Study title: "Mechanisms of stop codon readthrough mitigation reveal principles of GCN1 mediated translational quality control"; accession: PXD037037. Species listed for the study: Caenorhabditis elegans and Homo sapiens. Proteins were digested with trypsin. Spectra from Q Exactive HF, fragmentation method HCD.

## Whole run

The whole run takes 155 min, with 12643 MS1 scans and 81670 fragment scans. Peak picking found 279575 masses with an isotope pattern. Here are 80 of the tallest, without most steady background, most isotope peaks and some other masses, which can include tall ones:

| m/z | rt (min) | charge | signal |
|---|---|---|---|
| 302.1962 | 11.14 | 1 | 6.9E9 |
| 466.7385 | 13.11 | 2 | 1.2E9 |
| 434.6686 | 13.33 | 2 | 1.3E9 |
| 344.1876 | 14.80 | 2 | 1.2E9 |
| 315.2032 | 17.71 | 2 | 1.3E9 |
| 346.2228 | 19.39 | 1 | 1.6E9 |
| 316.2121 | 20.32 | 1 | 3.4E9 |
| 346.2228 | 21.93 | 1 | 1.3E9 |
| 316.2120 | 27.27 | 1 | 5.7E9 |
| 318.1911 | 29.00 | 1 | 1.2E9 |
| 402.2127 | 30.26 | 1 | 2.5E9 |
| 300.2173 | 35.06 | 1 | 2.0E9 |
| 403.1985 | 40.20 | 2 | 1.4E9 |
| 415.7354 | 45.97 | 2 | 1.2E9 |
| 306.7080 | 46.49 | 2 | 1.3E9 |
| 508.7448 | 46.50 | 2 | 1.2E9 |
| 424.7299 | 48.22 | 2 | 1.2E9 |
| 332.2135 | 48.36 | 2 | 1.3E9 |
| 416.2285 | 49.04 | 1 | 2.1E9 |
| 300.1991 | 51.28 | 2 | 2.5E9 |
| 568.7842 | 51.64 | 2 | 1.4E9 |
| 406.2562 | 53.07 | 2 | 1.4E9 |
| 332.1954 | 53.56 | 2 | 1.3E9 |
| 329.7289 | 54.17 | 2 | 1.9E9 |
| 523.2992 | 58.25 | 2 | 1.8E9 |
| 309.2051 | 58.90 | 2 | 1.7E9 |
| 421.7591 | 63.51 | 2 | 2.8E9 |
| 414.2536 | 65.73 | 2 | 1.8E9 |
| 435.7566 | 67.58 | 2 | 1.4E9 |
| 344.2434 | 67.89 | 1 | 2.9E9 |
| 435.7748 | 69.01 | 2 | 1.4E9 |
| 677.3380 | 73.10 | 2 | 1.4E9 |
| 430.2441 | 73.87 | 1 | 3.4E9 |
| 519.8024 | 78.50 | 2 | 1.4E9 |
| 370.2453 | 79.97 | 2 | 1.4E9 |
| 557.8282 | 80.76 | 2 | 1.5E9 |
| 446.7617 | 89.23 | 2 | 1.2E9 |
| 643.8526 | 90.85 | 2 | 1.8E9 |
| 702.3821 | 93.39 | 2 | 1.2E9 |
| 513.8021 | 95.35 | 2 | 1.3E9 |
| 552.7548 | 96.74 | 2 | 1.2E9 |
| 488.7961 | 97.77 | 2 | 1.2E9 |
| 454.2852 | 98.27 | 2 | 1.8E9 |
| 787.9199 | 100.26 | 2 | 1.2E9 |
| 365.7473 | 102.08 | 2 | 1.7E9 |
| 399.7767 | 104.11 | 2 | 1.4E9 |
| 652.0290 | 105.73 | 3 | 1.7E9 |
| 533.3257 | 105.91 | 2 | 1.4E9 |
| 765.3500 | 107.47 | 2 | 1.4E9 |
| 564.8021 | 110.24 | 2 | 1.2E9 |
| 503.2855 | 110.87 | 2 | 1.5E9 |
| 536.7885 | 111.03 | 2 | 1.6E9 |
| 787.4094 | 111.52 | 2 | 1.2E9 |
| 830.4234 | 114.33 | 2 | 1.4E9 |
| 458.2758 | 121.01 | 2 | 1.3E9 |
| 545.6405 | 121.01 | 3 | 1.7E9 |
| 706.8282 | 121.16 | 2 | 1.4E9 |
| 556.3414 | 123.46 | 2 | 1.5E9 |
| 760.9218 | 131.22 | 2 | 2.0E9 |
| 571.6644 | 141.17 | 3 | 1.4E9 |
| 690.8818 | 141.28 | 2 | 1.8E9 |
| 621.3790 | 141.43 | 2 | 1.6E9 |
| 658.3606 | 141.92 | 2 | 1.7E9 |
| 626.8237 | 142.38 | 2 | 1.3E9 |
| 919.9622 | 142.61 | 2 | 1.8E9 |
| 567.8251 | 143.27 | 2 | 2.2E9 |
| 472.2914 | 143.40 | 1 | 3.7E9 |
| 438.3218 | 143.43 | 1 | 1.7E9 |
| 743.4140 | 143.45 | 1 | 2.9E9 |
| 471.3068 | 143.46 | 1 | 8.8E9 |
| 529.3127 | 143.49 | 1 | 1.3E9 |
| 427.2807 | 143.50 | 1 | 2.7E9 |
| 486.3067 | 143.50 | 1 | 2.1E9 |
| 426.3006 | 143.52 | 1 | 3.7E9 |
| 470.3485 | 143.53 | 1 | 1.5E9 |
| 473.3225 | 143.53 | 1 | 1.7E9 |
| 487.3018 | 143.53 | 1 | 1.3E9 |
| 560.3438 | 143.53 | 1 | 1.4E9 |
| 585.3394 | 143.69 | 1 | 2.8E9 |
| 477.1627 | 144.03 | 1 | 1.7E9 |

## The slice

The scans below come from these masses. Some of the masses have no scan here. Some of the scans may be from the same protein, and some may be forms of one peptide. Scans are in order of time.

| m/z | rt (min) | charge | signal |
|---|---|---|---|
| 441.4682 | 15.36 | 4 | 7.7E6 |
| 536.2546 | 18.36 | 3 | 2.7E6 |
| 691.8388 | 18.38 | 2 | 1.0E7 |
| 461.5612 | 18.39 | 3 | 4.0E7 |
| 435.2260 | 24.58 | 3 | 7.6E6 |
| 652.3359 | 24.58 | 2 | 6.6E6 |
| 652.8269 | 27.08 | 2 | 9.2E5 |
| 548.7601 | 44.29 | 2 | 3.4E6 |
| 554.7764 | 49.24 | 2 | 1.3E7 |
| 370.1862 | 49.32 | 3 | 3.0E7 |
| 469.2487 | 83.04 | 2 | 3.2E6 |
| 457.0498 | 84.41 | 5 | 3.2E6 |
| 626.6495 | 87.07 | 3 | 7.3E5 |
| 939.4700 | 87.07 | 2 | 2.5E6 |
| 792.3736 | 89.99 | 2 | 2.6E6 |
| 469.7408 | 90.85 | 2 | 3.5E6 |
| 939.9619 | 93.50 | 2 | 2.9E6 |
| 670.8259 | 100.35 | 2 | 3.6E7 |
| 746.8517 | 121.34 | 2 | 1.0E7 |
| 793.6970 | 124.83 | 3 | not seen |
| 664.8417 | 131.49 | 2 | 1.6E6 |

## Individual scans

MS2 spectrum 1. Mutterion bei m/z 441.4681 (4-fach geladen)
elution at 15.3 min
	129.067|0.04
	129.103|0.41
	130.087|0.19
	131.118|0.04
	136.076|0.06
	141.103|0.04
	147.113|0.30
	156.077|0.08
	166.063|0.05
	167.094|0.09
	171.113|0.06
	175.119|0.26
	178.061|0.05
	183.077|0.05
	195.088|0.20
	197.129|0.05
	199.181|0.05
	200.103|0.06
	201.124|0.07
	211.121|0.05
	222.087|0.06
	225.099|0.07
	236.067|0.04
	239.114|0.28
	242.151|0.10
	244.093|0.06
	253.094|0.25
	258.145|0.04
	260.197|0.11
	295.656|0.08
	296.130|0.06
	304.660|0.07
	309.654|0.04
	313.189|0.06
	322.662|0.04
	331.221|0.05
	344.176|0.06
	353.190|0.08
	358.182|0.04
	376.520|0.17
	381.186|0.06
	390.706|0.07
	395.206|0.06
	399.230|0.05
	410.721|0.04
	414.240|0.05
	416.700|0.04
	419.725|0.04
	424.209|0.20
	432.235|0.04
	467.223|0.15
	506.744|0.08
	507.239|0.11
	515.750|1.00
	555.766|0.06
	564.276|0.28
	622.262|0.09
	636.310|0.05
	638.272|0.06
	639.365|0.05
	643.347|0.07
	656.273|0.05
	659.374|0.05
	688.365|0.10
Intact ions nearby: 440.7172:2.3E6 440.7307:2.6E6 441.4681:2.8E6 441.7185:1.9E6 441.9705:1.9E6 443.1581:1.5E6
Peptide: DHKPSAPPTNEEERR, very high, 99%
From: NADH dehydrogenase [ubiquinone] 1 beta subcomplex subunit 8, mitochondrial (ndub-8, Q9XWJ5)
Assigned peaks:
515.750	y(8)^2
564.276	y(9)^2
175.119	y(1)
253.094	b(2)
376.520	y(9)^3
467.223	y(7)^2
507.239	y(8)-NH3^2
506.744	y(8)-H2O^2
353.190	a(3)
225.099	a(2)
381.186	b(3)
244.093	int. NE
555.766	y(9)-NH3^2
313.189	int. KPS
636.310	b(6)
331.221	y(2)
358.182	b(7)-H2O^2
309.654	b(6)-H2O^2
416.700	y(6)^2

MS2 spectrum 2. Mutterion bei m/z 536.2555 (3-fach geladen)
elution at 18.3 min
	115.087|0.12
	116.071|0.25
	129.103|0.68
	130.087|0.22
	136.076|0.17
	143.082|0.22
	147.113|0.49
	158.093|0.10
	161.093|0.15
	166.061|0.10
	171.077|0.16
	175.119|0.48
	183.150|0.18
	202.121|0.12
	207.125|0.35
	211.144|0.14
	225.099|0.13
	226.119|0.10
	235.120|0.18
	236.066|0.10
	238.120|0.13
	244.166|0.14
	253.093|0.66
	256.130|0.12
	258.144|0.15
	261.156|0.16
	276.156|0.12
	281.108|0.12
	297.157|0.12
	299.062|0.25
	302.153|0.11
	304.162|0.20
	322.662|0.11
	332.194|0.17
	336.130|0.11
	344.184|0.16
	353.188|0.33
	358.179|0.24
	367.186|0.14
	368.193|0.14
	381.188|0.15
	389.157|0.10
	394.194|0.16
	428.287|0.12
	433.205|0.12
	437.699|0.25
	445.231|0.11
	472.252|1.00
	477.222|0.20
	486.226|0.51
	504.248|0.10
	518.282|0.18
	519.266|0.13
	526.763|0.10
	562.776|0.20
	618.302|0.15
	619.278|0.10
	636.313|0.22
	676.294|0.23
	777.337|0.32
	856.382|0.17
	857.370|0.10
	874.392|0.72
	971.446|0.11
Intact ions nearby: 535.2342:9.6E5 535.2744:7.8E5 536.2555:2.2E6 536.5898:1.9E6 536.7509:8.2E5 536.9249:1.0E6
Relative to scan 1, this peptide measures about 156.10 Da lighter. Shared peaks include that scan's b(2), b(3), b(6) and y(1). Moved by the same mass, divided by the ion's charge: that scan's y(8)^2 to 437.699 (y(7)^2 here), y(9)^2 to 486.226 (y(8)^2 here).
Peptide: DHKPSAPPTNEEER, very high, 99%
From: NADH dehydrogenase [ubiquinone] 1 beta subcomplex subunit 8, mitochondrial (ndub-8, Q9XWJ5)
Assigned peaks:
874.392	y(7)
253.093	b(2)
486.226	y(8)^2
175.119	y(1)
777.337	y(6)
437.699	y(7)^2
358.179	b(7)-H2O^2
676.294	y(5)
636.313	b(6)
477.222	y(8)-H2O^2
304.162	y(2)
856.382	y(7)-H2O
618.302	b(6)-H2O
381.188	b(3)
367.186	b(7)^2
225.099	a(2)
238.120	int. PSA-H2O
256.130	int. PSA
433.205	y(3)
971.446	y(8)
158.093	y(1)-NH3
619.278	b(6)-NH3
857.370	y(7)-NH3

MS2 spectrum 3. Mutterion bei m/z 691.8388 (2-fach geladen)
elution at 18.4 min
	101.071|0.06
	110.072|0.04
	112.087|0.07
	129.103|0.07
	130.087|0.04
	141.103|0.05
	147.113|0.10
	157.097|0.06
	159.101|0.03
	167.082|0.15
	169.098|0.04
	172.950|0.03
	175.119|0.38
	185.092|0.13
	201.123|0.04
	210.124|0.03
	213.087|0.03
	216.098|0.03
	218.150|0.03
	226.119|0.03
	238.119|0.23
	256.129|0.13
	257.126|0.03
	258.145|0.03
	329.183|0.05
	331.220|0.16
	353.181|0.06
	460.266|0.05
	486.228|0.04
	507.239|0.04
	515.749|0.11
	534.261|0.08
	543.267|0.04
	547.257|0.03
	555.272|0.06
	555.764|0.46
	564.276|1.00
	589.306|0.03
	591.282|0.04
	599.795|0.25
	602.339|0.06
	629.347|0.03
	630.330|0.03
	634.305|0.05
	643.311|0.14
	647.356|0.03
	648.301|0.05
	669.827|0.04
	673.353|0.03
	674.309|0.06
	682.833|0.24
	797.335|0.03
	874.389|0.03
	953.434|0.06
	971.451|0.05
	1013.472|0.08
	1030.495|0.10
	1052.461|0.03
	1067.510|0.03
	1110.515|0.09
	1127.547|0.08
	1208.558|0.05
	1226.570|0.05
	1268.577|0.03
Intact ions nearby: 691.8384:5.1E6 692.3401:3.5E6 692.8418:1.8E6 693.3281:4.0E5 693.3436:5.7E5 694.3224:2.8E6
Relative to scan 1, the neutral mass is about 380.18 Da lighter. Shared peaks include scan 1's y(1), y(2), y(8)^2 and y(9)^2. Moved by the same mass: scan 1's b(6) to 256.129 (b(3) here).
Peptide: PSAPPTNEEERR, very high, 99%
From: NADH dehydrogenase [ubiquinone] 1 beta subcomplex subunit 8, mitochondrial (ndub-8, Q9XWJ5)
Assigned peaks:
564.276	y(9)^2
555.764	y(9)-NH3^2
175.119	y(1)
599.795	y(10)^2
682.833	parent-H2O^2
238.119	b(3)-H2O
331.220	y(2)
167.082	b(2)-H2O
643.311	y(11)^2
256.129	b(3)
185.092	b(2)
515.749	y(8)^2
1030.495	y(8)
1110.515	y(9)-NH3
1013.472	y(8)-NH3
1127.547	y(9)
112.087	imm. R-NH3
555.272	y(9)-H2O^2
157.097	a(2)
353.181	b(4)
634.305	y(11)-H2O^2
141.103	int. AP-CO
648.301	b(7)-NH3
460.266	y(3)
1208.558	b(11)
169.098	int. AP
507.239	y(8)-NH3^2
591.282	y(10)-NH3^2
589.306	y(4)
216.098	int. TN
1052.461	b(10)

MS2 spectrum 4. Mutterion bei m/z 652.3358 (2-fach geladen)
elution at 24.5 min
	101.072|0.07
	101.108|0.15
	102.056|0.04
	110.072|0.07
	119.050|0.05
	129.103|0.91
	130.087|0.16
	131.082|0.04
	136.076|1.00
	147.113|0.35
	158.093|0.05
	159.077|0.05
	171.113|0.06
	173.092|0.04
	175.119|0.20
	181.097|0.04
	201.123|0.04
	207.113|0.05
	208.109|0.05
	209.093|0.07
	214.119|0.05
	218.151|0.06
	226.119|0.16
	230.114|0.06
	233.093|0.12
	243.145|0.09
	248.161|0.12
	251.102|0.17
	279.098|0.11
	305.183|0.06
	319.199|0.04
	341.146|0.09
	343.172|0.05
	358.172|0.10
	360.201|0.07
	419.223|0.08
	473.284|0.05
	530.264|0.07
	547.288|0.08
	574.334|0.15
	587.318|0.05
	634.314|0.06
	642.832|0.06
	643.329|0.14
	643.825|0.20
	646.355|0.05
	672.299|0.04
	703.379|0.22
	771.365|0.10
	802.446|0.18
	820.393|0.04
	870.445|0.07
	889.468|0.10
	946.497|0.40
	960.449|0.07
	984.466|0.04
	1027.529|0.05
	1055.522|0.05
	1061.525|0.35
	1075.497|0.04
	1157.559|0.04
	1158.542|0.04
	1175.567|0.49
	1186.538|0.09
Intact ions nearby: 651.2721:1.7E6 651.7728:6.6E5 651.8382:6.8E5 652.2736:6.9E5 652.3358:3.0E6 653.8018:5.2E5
Peptide: KNDGSVETINAR, very high, 99%
From: Dihydrolipoyl dehydrogenase, mitochondrial (dld-1, O17953)
Assigned peaks:
1175.567	y(11)
946.497	y(9)
1061.525	y(10)
703.379	y(6)
643.825	parent-NH3^2
175.119	y(1)
802.446	y(7)
226.119	b(2)-NH3
574.334	y(5)
101.108	a(1)
643.329	parent-H2O^2
889.468	y(8)
358.172	b(3)
243.145	b(2)
341.146	b(3)-NH3
360.201	y(3)
473.284	y(4)
158.093	y(1)-NH3
343.172	y(3)-NH3
102.056	imm. E
1158.542	y(11)-NH3
1157.559	y(11)-H2O
Probable co-eluting peptide: YDDDM[Oxidation]VQNSAK, charge 2, m/z 651.27; its peaks: y(1) 147.113, y(2) 218.151, b(2) 279.098, y(3) 305.183, y(4) 419.223, y(5) 547.288, y(6) 646.355

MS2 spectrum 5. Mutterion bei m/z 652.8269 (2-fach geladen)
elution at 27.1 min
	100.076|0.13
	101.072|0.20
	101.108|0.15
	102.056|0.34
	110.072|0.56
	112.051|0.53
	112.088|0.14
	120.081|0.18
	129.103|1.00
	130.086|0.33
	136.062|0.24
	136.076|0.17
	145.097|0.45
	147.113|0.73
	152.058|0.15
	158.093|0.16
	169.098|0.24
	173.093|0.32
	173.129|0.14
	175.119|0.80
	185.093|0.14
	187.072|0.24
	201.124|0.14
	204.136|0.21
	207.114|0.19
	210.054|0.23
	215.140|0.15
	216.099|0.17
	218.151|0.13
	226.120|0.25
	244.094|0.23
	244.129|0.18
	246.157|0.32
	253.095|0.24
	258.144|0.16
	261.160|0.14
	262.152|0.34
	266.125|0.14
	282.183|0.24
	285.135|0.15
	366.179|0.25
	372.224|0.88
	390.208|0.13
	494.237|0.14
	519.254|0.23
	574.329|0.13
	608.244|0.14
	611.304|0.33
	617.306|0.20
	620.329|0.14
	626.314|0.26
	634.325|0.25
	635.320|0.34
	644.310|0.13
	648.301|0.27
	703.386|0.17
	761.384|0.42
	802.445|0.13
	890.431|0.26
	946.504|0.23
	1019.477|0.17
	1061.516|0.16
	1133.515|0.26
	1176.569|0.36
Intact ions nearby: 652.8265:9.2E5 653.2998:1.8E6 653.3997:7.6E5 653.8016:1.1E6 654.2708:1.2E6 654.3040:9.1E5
Compared with scan 4, the neutral mass is about 0.98 Da heavier. The peaks in common include scan 4's y(1), y(5), y(6), y(7), y(9) and y(10). Moved by the same mass: that scan's b(2) to 244.129, y(11) to 1176.569.
Peptide: KN[Deamidated]DGSVETINAR, very high, 99%
From: Dihydrolipoyl dehydrogenase, mitochondrial (dld-1, O17953)
Assigned peaks:
175.119	y(1)
1176.569	y(11)
102.056	imm. E
246.157	y(2)
226.120	b(2)-H2O
946.504	y(9)
244.129	b(2)
703.386	y(6)
1061.516	y(10)
158.093	y(1)-NH3
101.108	a(1)
112.088	imm. R-NH3
644.310	parent-NH3^2
574.329	y(5)
802.445	y(7)

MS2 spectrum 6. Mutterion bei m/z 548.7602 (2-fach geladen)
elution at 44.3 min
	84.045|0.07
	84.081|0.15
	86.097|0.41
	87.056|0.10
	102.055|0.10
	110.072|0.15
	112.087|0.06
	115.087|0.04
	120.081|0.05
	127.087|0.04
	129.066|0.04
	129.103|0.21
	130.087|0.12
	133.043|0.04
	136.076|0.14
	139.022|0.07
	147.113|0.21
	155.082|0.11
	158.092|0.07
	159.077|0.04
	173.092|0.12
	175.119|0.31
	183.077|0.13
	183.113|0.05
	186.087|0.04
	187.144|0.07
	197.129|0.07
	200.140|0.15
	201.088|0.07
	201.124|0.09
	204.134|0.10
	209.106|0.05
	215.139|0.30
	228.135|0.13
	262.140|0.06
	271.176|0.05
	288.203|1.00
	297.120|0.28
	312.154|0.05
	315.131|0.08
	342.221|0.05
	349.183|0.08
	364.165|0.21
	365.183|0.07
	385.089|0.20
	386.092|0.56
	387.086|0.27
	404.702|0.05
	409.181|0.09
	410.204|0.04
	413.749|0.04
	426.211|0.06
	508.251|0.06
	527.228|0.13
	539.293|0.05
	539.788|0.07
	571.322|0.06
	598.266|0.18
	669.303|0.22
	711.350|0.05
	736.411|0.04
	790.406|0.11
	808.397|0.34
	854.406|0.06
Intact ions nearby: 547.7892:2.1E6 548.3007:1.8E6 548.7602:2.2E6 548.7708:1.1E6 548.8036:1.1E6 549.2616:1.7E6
Peptide: EANLAAYC[Carbamidomethyl]GK, very high, 99%
From: Dihydrolipoyl dehydrogenase, mitochondrial (dld-1, O17953)
Assigned peaks:
86.097	imm. L/I
297.120	b(3)-H2O
669.303	y(6)
129.103	y(1)-H2O
364.165	y(3)
147.113	y(1)
598.266	y(5)
84.081	imm. K-NH3
136.076	imm. Y
183.077	b(2)-H2O
527.228	y(4)
130.087	y(1)-NH3
173.092	a(2)
102.055	a(1)
87.056	imm. N
204.134	y(2)
315.131	b(3)
201.088	b(2)
84.045	imm. E-H2O
133.043	imm. C(cam)
410.204	b(4)-H2O

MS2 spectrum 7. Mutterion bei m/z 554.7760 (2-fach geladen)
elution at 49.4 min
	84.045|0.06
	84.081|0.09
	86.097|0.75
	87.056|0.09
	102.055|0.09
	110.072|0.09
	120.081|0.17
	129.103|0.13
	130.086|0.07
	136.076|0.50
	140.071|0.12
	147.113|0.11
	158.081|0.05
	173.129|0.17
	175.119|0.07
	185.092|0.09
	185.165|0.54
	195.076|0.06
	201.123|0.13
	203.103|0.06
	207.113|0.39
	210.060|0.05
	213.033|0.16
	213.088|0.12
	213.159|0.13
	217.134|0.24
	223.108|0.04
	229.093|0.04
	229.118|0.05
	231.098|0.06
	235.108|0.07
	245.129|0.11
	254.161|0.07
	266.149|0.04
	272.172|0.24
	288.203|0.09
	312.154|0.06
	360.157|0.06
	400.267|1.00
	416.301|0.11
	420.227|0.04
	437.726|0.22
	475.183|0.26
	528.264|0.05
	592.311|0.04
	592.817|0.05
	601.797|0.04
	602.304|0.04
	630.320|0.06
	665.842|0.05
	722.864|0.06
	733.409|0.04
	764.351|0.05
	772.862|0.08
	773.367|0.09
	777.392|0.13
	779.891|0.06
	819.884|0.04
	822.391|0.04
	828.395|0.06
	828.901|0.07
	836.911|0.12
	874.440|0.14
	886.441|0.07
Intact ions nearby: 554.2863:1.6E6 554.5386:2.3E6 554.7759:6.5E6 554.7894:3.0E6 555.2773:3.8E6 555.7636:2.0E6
Peptide: AYPFDDPRK, very high, 98%
From: NADH dehydrogenase [ubiquinone] 1 beta subcomplex subunit 8, mitochondrial (ndub-8, Q9XWJ5)
Assigned peaks:
400.267	y(3)
136.076	imm. Y
207.113	a(2)
475.183	int. PFDD
437.726	y(7)^2
120.081	imm. F
874.440	y(7)
777.392	y(6)
129.103	y(1)-H2O
147.113	y(1)
84.081	imm. K-NH3
235.108	b(2)
130.086	y(1)-NH3
360.157	int. PFD
630.320	y(5)

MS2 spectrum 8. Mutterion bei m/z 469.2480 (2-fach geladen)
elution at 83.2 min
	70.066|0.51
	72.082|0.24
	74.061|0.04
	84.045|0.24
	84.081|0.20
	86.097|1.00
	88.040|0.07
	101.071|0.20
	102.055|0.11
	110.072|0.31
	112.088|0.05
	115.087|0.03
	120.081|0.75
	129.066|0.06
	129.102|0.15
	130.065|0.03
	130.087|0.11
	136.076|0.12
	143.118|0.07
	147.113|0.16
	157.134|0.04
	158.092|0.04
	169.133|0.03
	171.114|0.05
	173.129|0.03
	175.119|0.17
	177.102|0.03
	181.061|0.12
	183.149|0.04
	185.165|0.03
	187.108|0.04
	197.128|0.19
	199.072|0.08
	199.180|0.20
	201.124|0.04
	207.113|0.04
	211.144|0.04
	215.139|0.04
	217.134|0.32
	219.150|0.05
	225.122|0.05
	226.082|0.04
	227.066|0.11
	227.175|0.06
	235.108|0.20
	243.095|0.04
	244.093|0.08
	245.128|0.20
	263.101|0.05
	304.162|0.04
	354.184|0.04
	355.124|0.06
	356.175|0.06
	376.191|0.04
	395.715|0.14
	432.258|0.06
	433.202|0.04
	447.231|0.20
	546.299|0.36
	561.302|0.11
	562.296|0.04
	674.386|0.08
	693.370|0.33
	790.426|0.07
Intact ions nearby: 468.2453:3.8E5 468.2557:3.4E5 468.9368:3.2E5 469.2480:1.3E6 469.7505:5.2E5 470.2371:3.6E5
Peptide: FPFVANSR, very high, 99%
From: Dihydrolipoyl dehydrogenase, mitochondrial (dld-1, O17953)
Assigned peaks:
120.081	imm. F
70.066	imm. P
546.299	y(5)
693.370	y(6)
217.134	a(2)
72.082	imm. V
245.128	b(2)
447.231	y(4)
175.119	y(1)
395.715	y(7)^2
790.426	y(7)
112.088	imm. R-NH3
562.296	b(5)
158.092	y(1)-NH3
376.191	y(3)

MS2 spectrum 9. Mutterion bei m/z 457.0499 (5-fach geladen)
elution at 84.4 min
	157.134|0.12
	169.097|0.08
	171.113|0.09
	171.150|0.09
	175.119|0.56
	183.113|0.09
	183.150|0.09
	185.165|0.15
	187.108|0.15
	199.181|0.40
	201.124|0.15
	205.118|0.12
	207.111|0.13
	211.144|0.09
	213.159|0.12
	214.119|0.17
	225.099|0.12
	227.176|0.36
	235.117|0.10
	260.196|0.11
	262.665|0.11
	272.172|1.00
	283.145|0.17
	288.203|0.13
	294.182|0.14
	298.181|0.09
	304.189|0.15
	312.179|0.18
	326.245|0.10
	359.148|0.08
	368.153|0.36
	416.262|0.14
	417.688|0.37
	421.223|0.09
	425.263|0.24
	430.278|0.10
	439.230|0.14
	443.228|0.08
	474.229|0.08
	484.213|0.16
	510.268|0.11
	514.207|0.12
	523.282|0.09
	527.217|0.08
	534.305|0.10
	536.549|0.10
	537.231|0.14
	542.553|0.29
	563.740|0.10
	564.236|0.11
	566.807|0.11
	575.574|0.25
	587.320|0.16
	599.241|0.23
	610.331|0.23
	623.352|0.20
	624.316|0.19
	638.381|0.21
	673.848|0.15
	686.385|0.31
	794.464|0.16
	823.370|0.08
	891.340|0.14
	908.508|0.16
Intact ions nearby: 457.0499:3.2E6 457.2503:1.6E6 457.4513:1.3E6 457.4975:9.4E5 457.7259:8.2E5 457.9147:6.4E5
Peptide: LTHSIAVGGVVDSHNGVNVLHR, very high, 99%
From: ZM domain-containing protein (hpo-34, Q6A2D2)
Assigned peaks:
175.119	y(1)
425.263	y(3)
638.381	y(5)
623.352	b(6)
624.316	y(11)^2
312.179	y(2)
214.119	int. VGG
908.508	y(8)
794.464	y(7)
673.848	y(12)^2
439.230	b(4)
566.807	y(10)^2
534.305	b(5)-H2O
523.282	y(9)^2
421.223	b(4)-H2O

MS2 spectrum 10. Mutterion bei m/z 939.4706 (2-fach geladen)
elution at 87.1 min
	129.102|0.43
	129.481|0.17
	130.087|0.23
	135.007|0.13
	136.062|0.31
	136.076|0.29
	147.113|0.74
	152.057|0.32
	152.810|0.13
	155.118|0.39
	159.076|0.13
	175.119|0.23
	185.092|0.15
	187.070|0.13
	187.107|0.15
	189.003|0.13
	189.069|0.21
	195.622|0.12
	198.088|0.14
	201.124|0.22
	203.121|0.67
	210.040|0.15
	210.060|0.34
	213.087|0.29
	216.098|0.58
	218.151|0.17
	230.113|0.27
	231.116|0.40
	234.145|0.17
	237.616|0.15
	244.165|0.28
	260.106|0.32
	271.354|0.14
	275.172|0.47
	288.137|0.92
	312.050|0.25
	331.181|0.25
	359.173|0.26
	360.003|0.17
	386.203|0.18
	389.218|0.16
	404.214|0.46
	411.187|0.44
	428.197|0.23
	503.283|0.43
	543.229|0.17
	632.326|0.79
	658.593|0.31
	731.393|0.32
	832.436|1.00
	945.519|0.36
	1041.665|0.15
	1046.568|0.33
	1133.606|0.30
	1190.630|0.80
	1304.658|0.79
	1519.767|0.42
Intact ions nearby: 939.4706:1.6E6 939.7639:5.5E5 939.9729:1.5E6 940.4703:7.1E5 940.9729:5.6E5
Peptide: VMGASQNGSTITVEVEGAK, very high, 99%
From: Dihydrolipoyl dehydrogenase, mitochondrial (dld-1, O17953)
Assigned peaks:
832.436	y(8)
288.137	b(3)
1190.630	y(12)
1304.658	y(13)
632.326	y(6)
147.113	y(1)
203.121	a(2)
216.098	int. SQ
275.172	y(3)
404.214	y(4)
129.102	y(1)-H2O
503.283	y(5)
1519.767	y(15)
231.116	b(2)
945.519	y(9)
1046.568	y(10)
731.393	y(7)
260.106	int. MGA
1133.606	y(11)
359.173	b(4)
331.181	a(4)
130.087	y(1)-NH3
428.197	b(5)-H2O
201.124	y(2)-NH3
189.069	int. MG
386.203	y(4)-H2O
218.151	y(2)
198.088	int. SQ-H2O
187.070	int. EG
159.076	int. AS

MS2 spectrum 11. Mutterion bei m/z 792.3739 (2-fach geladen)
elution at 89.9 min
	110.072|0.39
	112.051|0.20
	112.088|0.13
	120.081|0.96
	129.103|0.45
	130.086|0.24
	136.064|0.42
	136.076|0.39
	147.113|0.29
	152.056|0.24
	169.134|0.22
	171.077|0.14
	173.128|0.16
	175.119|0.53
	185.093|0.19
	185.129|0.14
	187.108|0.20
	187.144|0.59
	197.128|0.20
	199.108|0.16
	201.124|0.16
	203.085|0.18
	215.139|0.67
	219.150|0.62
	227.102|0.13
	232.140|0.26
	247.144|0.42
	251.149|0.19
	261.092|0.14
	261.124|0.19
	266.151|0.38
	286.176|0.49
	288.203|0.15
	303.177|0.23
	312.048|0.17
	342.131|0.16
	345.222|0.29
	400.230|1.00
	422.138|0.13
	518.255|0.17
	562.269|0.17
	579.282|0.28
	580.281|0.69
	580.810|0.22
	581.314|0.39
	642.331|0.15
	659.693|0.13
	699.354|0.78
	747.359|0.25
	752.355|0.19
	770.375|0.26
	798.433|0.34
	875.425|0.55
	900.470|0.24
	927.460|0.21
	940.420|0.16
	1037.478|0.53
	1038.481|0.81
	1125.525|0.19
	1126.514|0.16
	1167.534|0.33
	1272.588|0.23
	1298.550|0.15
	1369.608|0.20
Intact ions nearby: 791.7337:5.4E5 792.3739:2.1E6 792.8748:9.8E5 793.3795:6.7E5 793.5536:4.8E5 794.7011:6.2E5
Peptide: TLAMEYGASAEDVAR, very high, 99%
From: Dihydrolipoyl dehydrogenase, mitochondrial (dld-1, O17953)
Assigned peaks:
1038.481	y(10)
215.139	b(2)
187.144	a(2)
875.425	y(9)
175.119	y(1)
286.176	b(3)
136.076	imm. Y
1167.534	y(11)
345.222	y(3)
747.359	y(7)
197.128	b(2)-H2O
1369.608	y(13)
1298.550	y(12)
642.331	y(6)-H2O
112.088	imm. R-NH3

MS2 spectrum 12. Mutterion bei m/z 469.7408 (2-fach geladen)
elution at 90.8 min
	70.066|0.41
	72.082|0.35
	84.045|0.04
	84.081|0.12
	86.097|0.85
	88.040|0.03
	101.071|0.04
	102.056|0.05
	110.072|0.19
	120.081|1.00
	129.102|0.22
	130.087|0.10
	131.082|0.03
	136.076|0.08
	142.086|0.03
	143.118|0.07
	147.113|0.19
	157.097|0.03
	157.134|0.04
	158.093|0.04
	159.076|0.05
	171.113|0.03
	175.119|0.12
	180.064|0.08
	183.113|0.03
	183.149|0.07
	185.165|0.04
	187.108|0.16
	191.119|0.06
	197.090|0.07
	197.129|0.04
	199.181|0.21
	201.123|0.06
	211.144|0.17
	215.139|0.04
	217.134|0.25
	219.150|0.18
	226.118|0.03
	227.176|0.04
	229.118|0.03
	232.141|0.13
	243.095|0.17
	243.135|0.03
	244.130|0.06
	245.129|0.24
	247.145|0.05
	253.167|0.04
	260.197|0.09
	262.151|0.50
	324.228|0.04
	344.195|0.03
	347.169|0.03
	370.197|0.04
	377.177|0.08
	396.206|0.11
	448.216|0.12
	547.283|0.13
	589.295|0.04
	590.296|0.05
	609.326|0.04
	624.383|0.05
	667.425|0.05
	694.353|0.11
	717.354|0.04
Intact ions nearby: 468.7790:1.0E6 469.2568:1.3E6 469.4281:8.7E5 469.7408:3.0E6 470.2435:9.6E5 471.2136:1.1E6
Against scan 8, this peptide measures about 0.99 Da heavier. The peaks in common include scan 8's b(2) and y(1). Shifted by that mass, divided by the ion's charge: scan 8's y(3) to 377.177, y(4) to 448.216, y(5) to 547.283, y(6) to 694.353, y(7)^2 to 396.206.
Peptide: FPFVAN[Deamidated]SR, very high, 99%
From: Dihydrolipoyl dehydrogenase, mitochondrial (dld-1, O17953)
Assigned peaks:
120.081	imm. F
262.151	y(2)
70.066	imm. P
72.082	imm. V
217.134	a(2)
245.129	b(2)
219.150	int. FV-CO
547.283	y(5)
175.119	y(1)
448.216	y(4)
694.353	y(6)
396.206	y(7)^2
377.177	y(3)
143.118	int. VA-CO
247.145	int. FV
158.093	y(1)-NH3
171.113	int. VA
344.195	int. PFV

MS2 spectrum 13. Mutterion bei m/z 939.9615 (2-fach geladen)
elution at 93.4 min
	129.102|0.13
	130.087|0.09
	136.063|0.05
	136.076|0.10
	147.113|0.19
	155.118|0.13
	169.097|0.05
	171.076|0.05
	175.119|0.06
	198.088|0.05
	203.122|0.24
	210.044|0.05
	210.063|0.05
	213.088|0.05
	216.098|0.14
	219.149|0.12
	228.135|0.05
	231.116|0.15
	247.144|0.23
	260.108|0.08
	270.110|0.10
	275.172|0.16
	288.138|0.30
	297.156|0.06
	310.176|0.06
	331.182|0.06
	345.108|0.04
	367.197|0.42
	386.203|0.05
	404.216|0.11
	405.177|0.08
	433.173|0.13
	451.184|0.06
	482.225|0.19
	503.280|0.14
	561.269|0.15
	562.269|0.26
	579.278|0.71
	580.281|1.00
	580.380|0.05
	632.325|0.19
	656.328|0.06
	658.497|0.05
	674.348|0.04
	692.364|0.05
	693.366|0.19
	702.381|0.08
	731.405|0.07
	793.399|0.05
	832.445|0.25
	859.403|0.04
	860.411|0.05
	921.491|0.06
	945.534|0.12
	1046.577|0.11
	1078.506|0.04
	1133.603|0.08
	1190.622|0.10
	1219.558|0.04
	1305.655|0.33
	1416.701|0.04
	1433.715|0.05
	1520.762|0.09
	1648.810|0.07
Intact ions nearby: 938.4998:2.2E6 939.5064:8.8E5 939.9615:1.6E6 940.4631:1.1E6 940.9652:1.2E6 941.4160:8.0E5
Against scan 10, the neutral mass is about 0.98 Da heavier. The peaks in common include scan 10's y(5), y(6), y(7), y(8), y(9), y(10), y(11) and y(12). Shifted by that mass: scan 10's y(13) to 1305.655, y(15) to 1520.762.
Peptide: VMGASQN[Deamidated]GSTITVEVEGAK, very high, 99%
From: Dihydrolipoyl dehydrogenase, mitochondrial (dld-1, O17953)
Assigned peaks:
1305.655	y(13)
288.138	b(3)
832.445	y(8)
203.122	a(2)
147.113	y(1)
632.325	y(6)
275.172	y(3)
231.116	b(2)
216.098	int. GAS
503.280	y(5)
129.102	y(1)-H2O
945.534	y(9)
1046.577	y(10)
404.216	y(4)
1190.622	y(12)
130.087	y(1)-NH3
1520.762	y(15)
1133.603	y(11)
260.108	int. MGA
1648.810	y(17)
731.405	y(7)
198.088	int. GAS-H2O
386.203	y(4)-H2O
1433.715	y(14)
1416.701	y(14)-NH3

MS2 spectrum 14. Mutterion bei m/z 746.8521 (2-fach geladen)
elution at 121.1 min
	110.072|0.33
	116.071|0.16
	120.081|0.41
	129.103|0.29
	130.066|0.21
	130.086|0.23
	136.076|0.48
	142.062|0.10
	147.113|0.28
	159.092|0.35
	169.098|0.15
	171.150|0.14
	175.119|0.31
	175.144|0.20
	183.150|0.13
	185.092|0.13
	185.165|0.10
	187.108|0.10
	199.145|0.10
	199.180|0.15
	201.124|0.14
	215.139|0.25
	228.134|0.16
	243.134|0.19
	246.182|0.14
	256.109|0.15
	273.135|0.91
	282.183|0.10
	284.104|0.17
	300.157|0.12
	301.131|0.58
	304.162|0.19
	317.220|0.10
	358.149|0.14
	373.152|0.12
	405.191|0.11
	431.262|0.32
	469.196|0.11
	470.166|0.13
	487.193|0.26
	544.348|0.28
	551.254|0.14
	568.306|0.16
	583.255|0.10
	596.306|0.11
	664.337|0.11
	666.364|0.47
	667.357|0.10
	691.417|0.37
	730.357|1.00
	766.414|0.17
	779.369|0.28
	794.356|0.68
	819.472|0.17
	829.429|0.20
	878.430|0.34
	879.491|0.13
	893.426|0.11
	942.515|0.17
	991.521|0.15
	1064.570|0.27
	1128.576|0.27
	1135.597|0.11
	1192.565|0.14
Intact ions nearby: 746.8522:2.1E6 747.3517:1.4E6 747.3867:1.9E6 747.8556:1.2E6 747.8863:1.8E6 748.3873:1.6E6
Peptide: NWGELVPIDM[Oxidation]M[Oxidation]R, very high, 99%
From: NADH dehydrogenase [ubiquinone] 1 beta subcomplex subunit 8, mitochondrial (ndub-8, Q9XWJ5)
Assigned peaks:
730.357	y(6)-CH4SO
273.135	a(2)
794.356	y(6)
301.131	b(2)
159.092	imm. W
175.119	y(1)
779.369	b(7)-NH3
1128.576	y(10)-CH4SO
487.193	b(4)
829.429	y(7)-CH4SO
284.104	b(2)-NH3
942.515	y(8)-CH4SO
358.149	b(3)
1192.565	y(10)
470.166	b(4)-NH3
373.152	int. WGE
300.157	int. GEL
405.191	y(3)-CH4SO
893.426	y(7)
469.196	y(3)
583.255	b(5)-NH3

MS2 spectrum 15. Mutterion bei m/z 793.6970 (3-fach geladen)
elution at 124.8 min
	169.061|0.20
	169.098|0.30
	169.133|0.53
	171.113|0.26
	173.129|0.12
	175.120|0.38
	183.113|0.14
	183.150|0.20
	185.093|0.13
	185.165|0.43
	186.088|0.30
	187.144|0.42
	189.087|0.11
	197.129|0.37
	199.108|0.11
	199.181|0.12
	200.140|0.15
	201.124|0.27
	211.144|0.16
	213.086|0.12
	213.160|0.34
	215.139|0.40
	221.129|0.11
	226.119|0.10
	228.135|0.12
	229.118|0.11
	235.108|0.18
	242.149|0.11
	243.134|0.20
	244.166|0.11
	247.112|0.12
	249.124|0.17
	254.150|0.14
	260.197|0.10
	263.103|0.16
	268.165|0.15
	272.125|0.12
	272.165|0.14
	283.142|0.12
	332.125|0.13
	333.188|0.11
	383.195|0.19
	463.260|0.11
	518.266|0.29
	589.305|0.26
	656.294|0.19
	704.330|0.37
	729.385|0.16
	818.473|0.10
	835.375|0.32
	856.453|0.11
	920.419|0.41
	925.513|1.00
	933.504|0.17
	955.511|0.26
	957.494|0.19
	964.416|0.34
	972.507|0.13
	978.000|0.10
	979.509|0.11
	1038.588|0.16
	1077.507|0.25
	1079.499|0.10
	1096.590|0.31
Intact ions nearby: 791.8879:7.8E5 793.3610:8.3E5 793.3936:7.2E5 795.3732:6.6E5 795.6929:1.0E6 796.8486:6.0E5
Peptide: TIAGEDLDEEEVLEMDAGQSAR picked at isotope +1, high, 90%
From: Glycogen [starch] synthase (gsy-1, Q9U2D9)
Assigned peaks:
187.144	a(2)
215.139	b(2)
175.120	y(1)
704.330	y(7)
197.129	b(2)-H2O
964.416	y(9)
835.375	y(8)
518.266	y(5)
589.305	y(6)
1077.507	y(10)
268.165	b(3)-H2O
242.149	int. IAG
333.188	y(3)

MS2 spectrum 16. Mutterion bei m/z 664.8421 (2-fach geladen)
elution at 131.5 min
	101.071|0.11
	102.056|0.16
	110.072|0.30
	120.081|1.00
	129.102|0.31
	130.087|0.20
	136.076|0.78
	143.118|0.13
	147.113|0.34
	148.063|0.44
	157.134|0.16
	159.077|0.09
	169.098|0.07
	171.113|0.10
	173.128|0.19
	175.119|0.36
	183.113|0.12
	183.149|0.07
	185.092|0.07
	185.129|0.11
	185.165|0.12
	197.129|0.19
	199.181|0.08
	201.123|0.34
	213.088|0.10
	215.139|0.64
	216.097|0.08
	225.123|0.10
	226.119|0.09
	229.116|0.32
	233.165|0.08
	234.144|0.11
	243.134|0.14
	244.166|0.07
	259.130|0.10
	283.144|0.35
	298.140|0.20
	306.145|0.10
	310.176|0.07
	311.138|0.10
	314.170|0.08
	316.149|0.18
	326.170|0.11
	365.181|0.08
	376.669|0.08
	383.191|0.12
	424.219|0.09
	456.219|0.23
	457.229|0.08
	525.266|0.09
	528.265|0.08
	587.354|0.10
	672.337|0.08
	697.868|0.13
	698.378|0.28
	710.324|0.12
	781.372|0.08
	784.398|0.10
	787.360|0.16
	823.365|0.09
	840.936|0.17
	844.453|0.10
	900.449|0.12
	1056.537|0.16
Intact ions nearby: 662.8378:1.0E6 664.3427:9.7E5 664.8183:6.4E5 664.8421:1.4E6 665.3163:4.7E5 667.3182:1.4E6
Peptide: IDSLIDFTNYK, very high, 99%
From: Prolyl Carboxy Peptidase like (pcp-4, Q9GRV9)
Assigned peaks:
120.081	imm. F
136.076	imm. Y
147.113	y(1)
201.123	a(2)
229.116	b(2)
129.102	y(1)-H2O
130.087	y(1)-NH3
298.140	b(3)-H2O
316.149	b(3)
787.360	y(6)
900.449	y(7)
424.219	y(3)
525.266	y(4)
672.337	y(5)
310.176	y(2)

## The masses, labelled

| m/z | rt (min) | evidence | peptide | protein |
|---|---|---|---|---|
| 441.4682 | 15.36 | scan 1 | DHKPSAPPTNEEERR | ndub-8 |
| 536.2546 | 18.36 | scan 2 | DHKPSAPPTNEEER | ndub-8 |
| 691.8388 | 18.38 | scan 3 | PSAPPTNEEERR | ndub-8 |
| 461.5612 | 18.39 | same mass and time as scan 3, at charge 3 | PSAPPTNEEERR | ndub-8 |
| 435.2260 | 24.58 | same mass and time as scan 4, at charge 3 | KNDGSVETINAR | dld-1 |
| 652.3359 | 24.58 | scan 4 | KNDGSVETINAR | dld-1 |
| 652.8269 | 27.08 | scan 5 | KN[Deamidated]DGSVETINAR | dld-1 |
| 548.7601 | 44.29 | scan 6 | EANLAAYC[Carbamidomethyl]GK | dld-1 |
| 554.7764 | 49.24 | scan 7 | AYPFDDPRK | ndub-8 |
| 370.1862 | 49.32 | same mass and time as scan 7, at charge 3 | AYPFDDPRK | ndub-8 |
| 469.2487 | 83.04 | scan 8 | FPFVANSR | dld-1 |
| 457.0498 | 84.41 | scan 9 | LTHSIAVGGVVDSHNGVNVLHR | hpo-34 |
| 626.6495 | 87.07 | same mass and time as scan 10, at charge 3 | VMGASQNGSTITVEVEGAK | dld-1 |
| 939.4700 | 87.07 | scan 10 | VMGASQNGSTITVEVEGAK | dld-1 |
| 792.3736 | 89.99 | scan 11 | TLAMEYGASAEDVAR | dld-1 |
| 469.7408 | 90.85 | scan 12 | FPFVAN[Deamidated]SR | dld-1 |
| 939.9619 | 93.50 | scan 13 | VMGASQN[Deamidated]GSTITVEVEGAK | dld-1 |
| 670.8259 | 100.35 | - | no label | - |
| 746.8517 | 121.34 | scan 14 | NWGELVPIDM[Oxidation]M[Oxidation]R | ndub-8 |
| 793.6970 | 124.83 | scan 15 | TIAGEDLDEEEVLEMDAGQSAR picked at isotope +1 | gsy-1 |
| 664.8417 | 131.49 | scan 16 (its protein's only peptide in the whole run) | IDSLIDFTNYK | pcp-4 (rests on one peptide) |

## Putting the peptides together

- Scans 1, 2, 3, 7 and 14: 5 peptides of NADH dehydrogenase [ubiquinone] 1 beta subcomplex subunit 8, mitochondrial (ndub-8, Q9XWJ5). These scans cover residues 53-67, 120-131 and 196-204 of its 215 residues.
- Scans 4, 5, 6, 8, 10, 11, 12 and 13: 5 peptides of Dihydrolipoyl dehydrogenase, mitochondrial (dld-1, O17953). These scans cover residues 152-163, 264-282, 406-413, 453-467 and 481-490 of its 495 residues.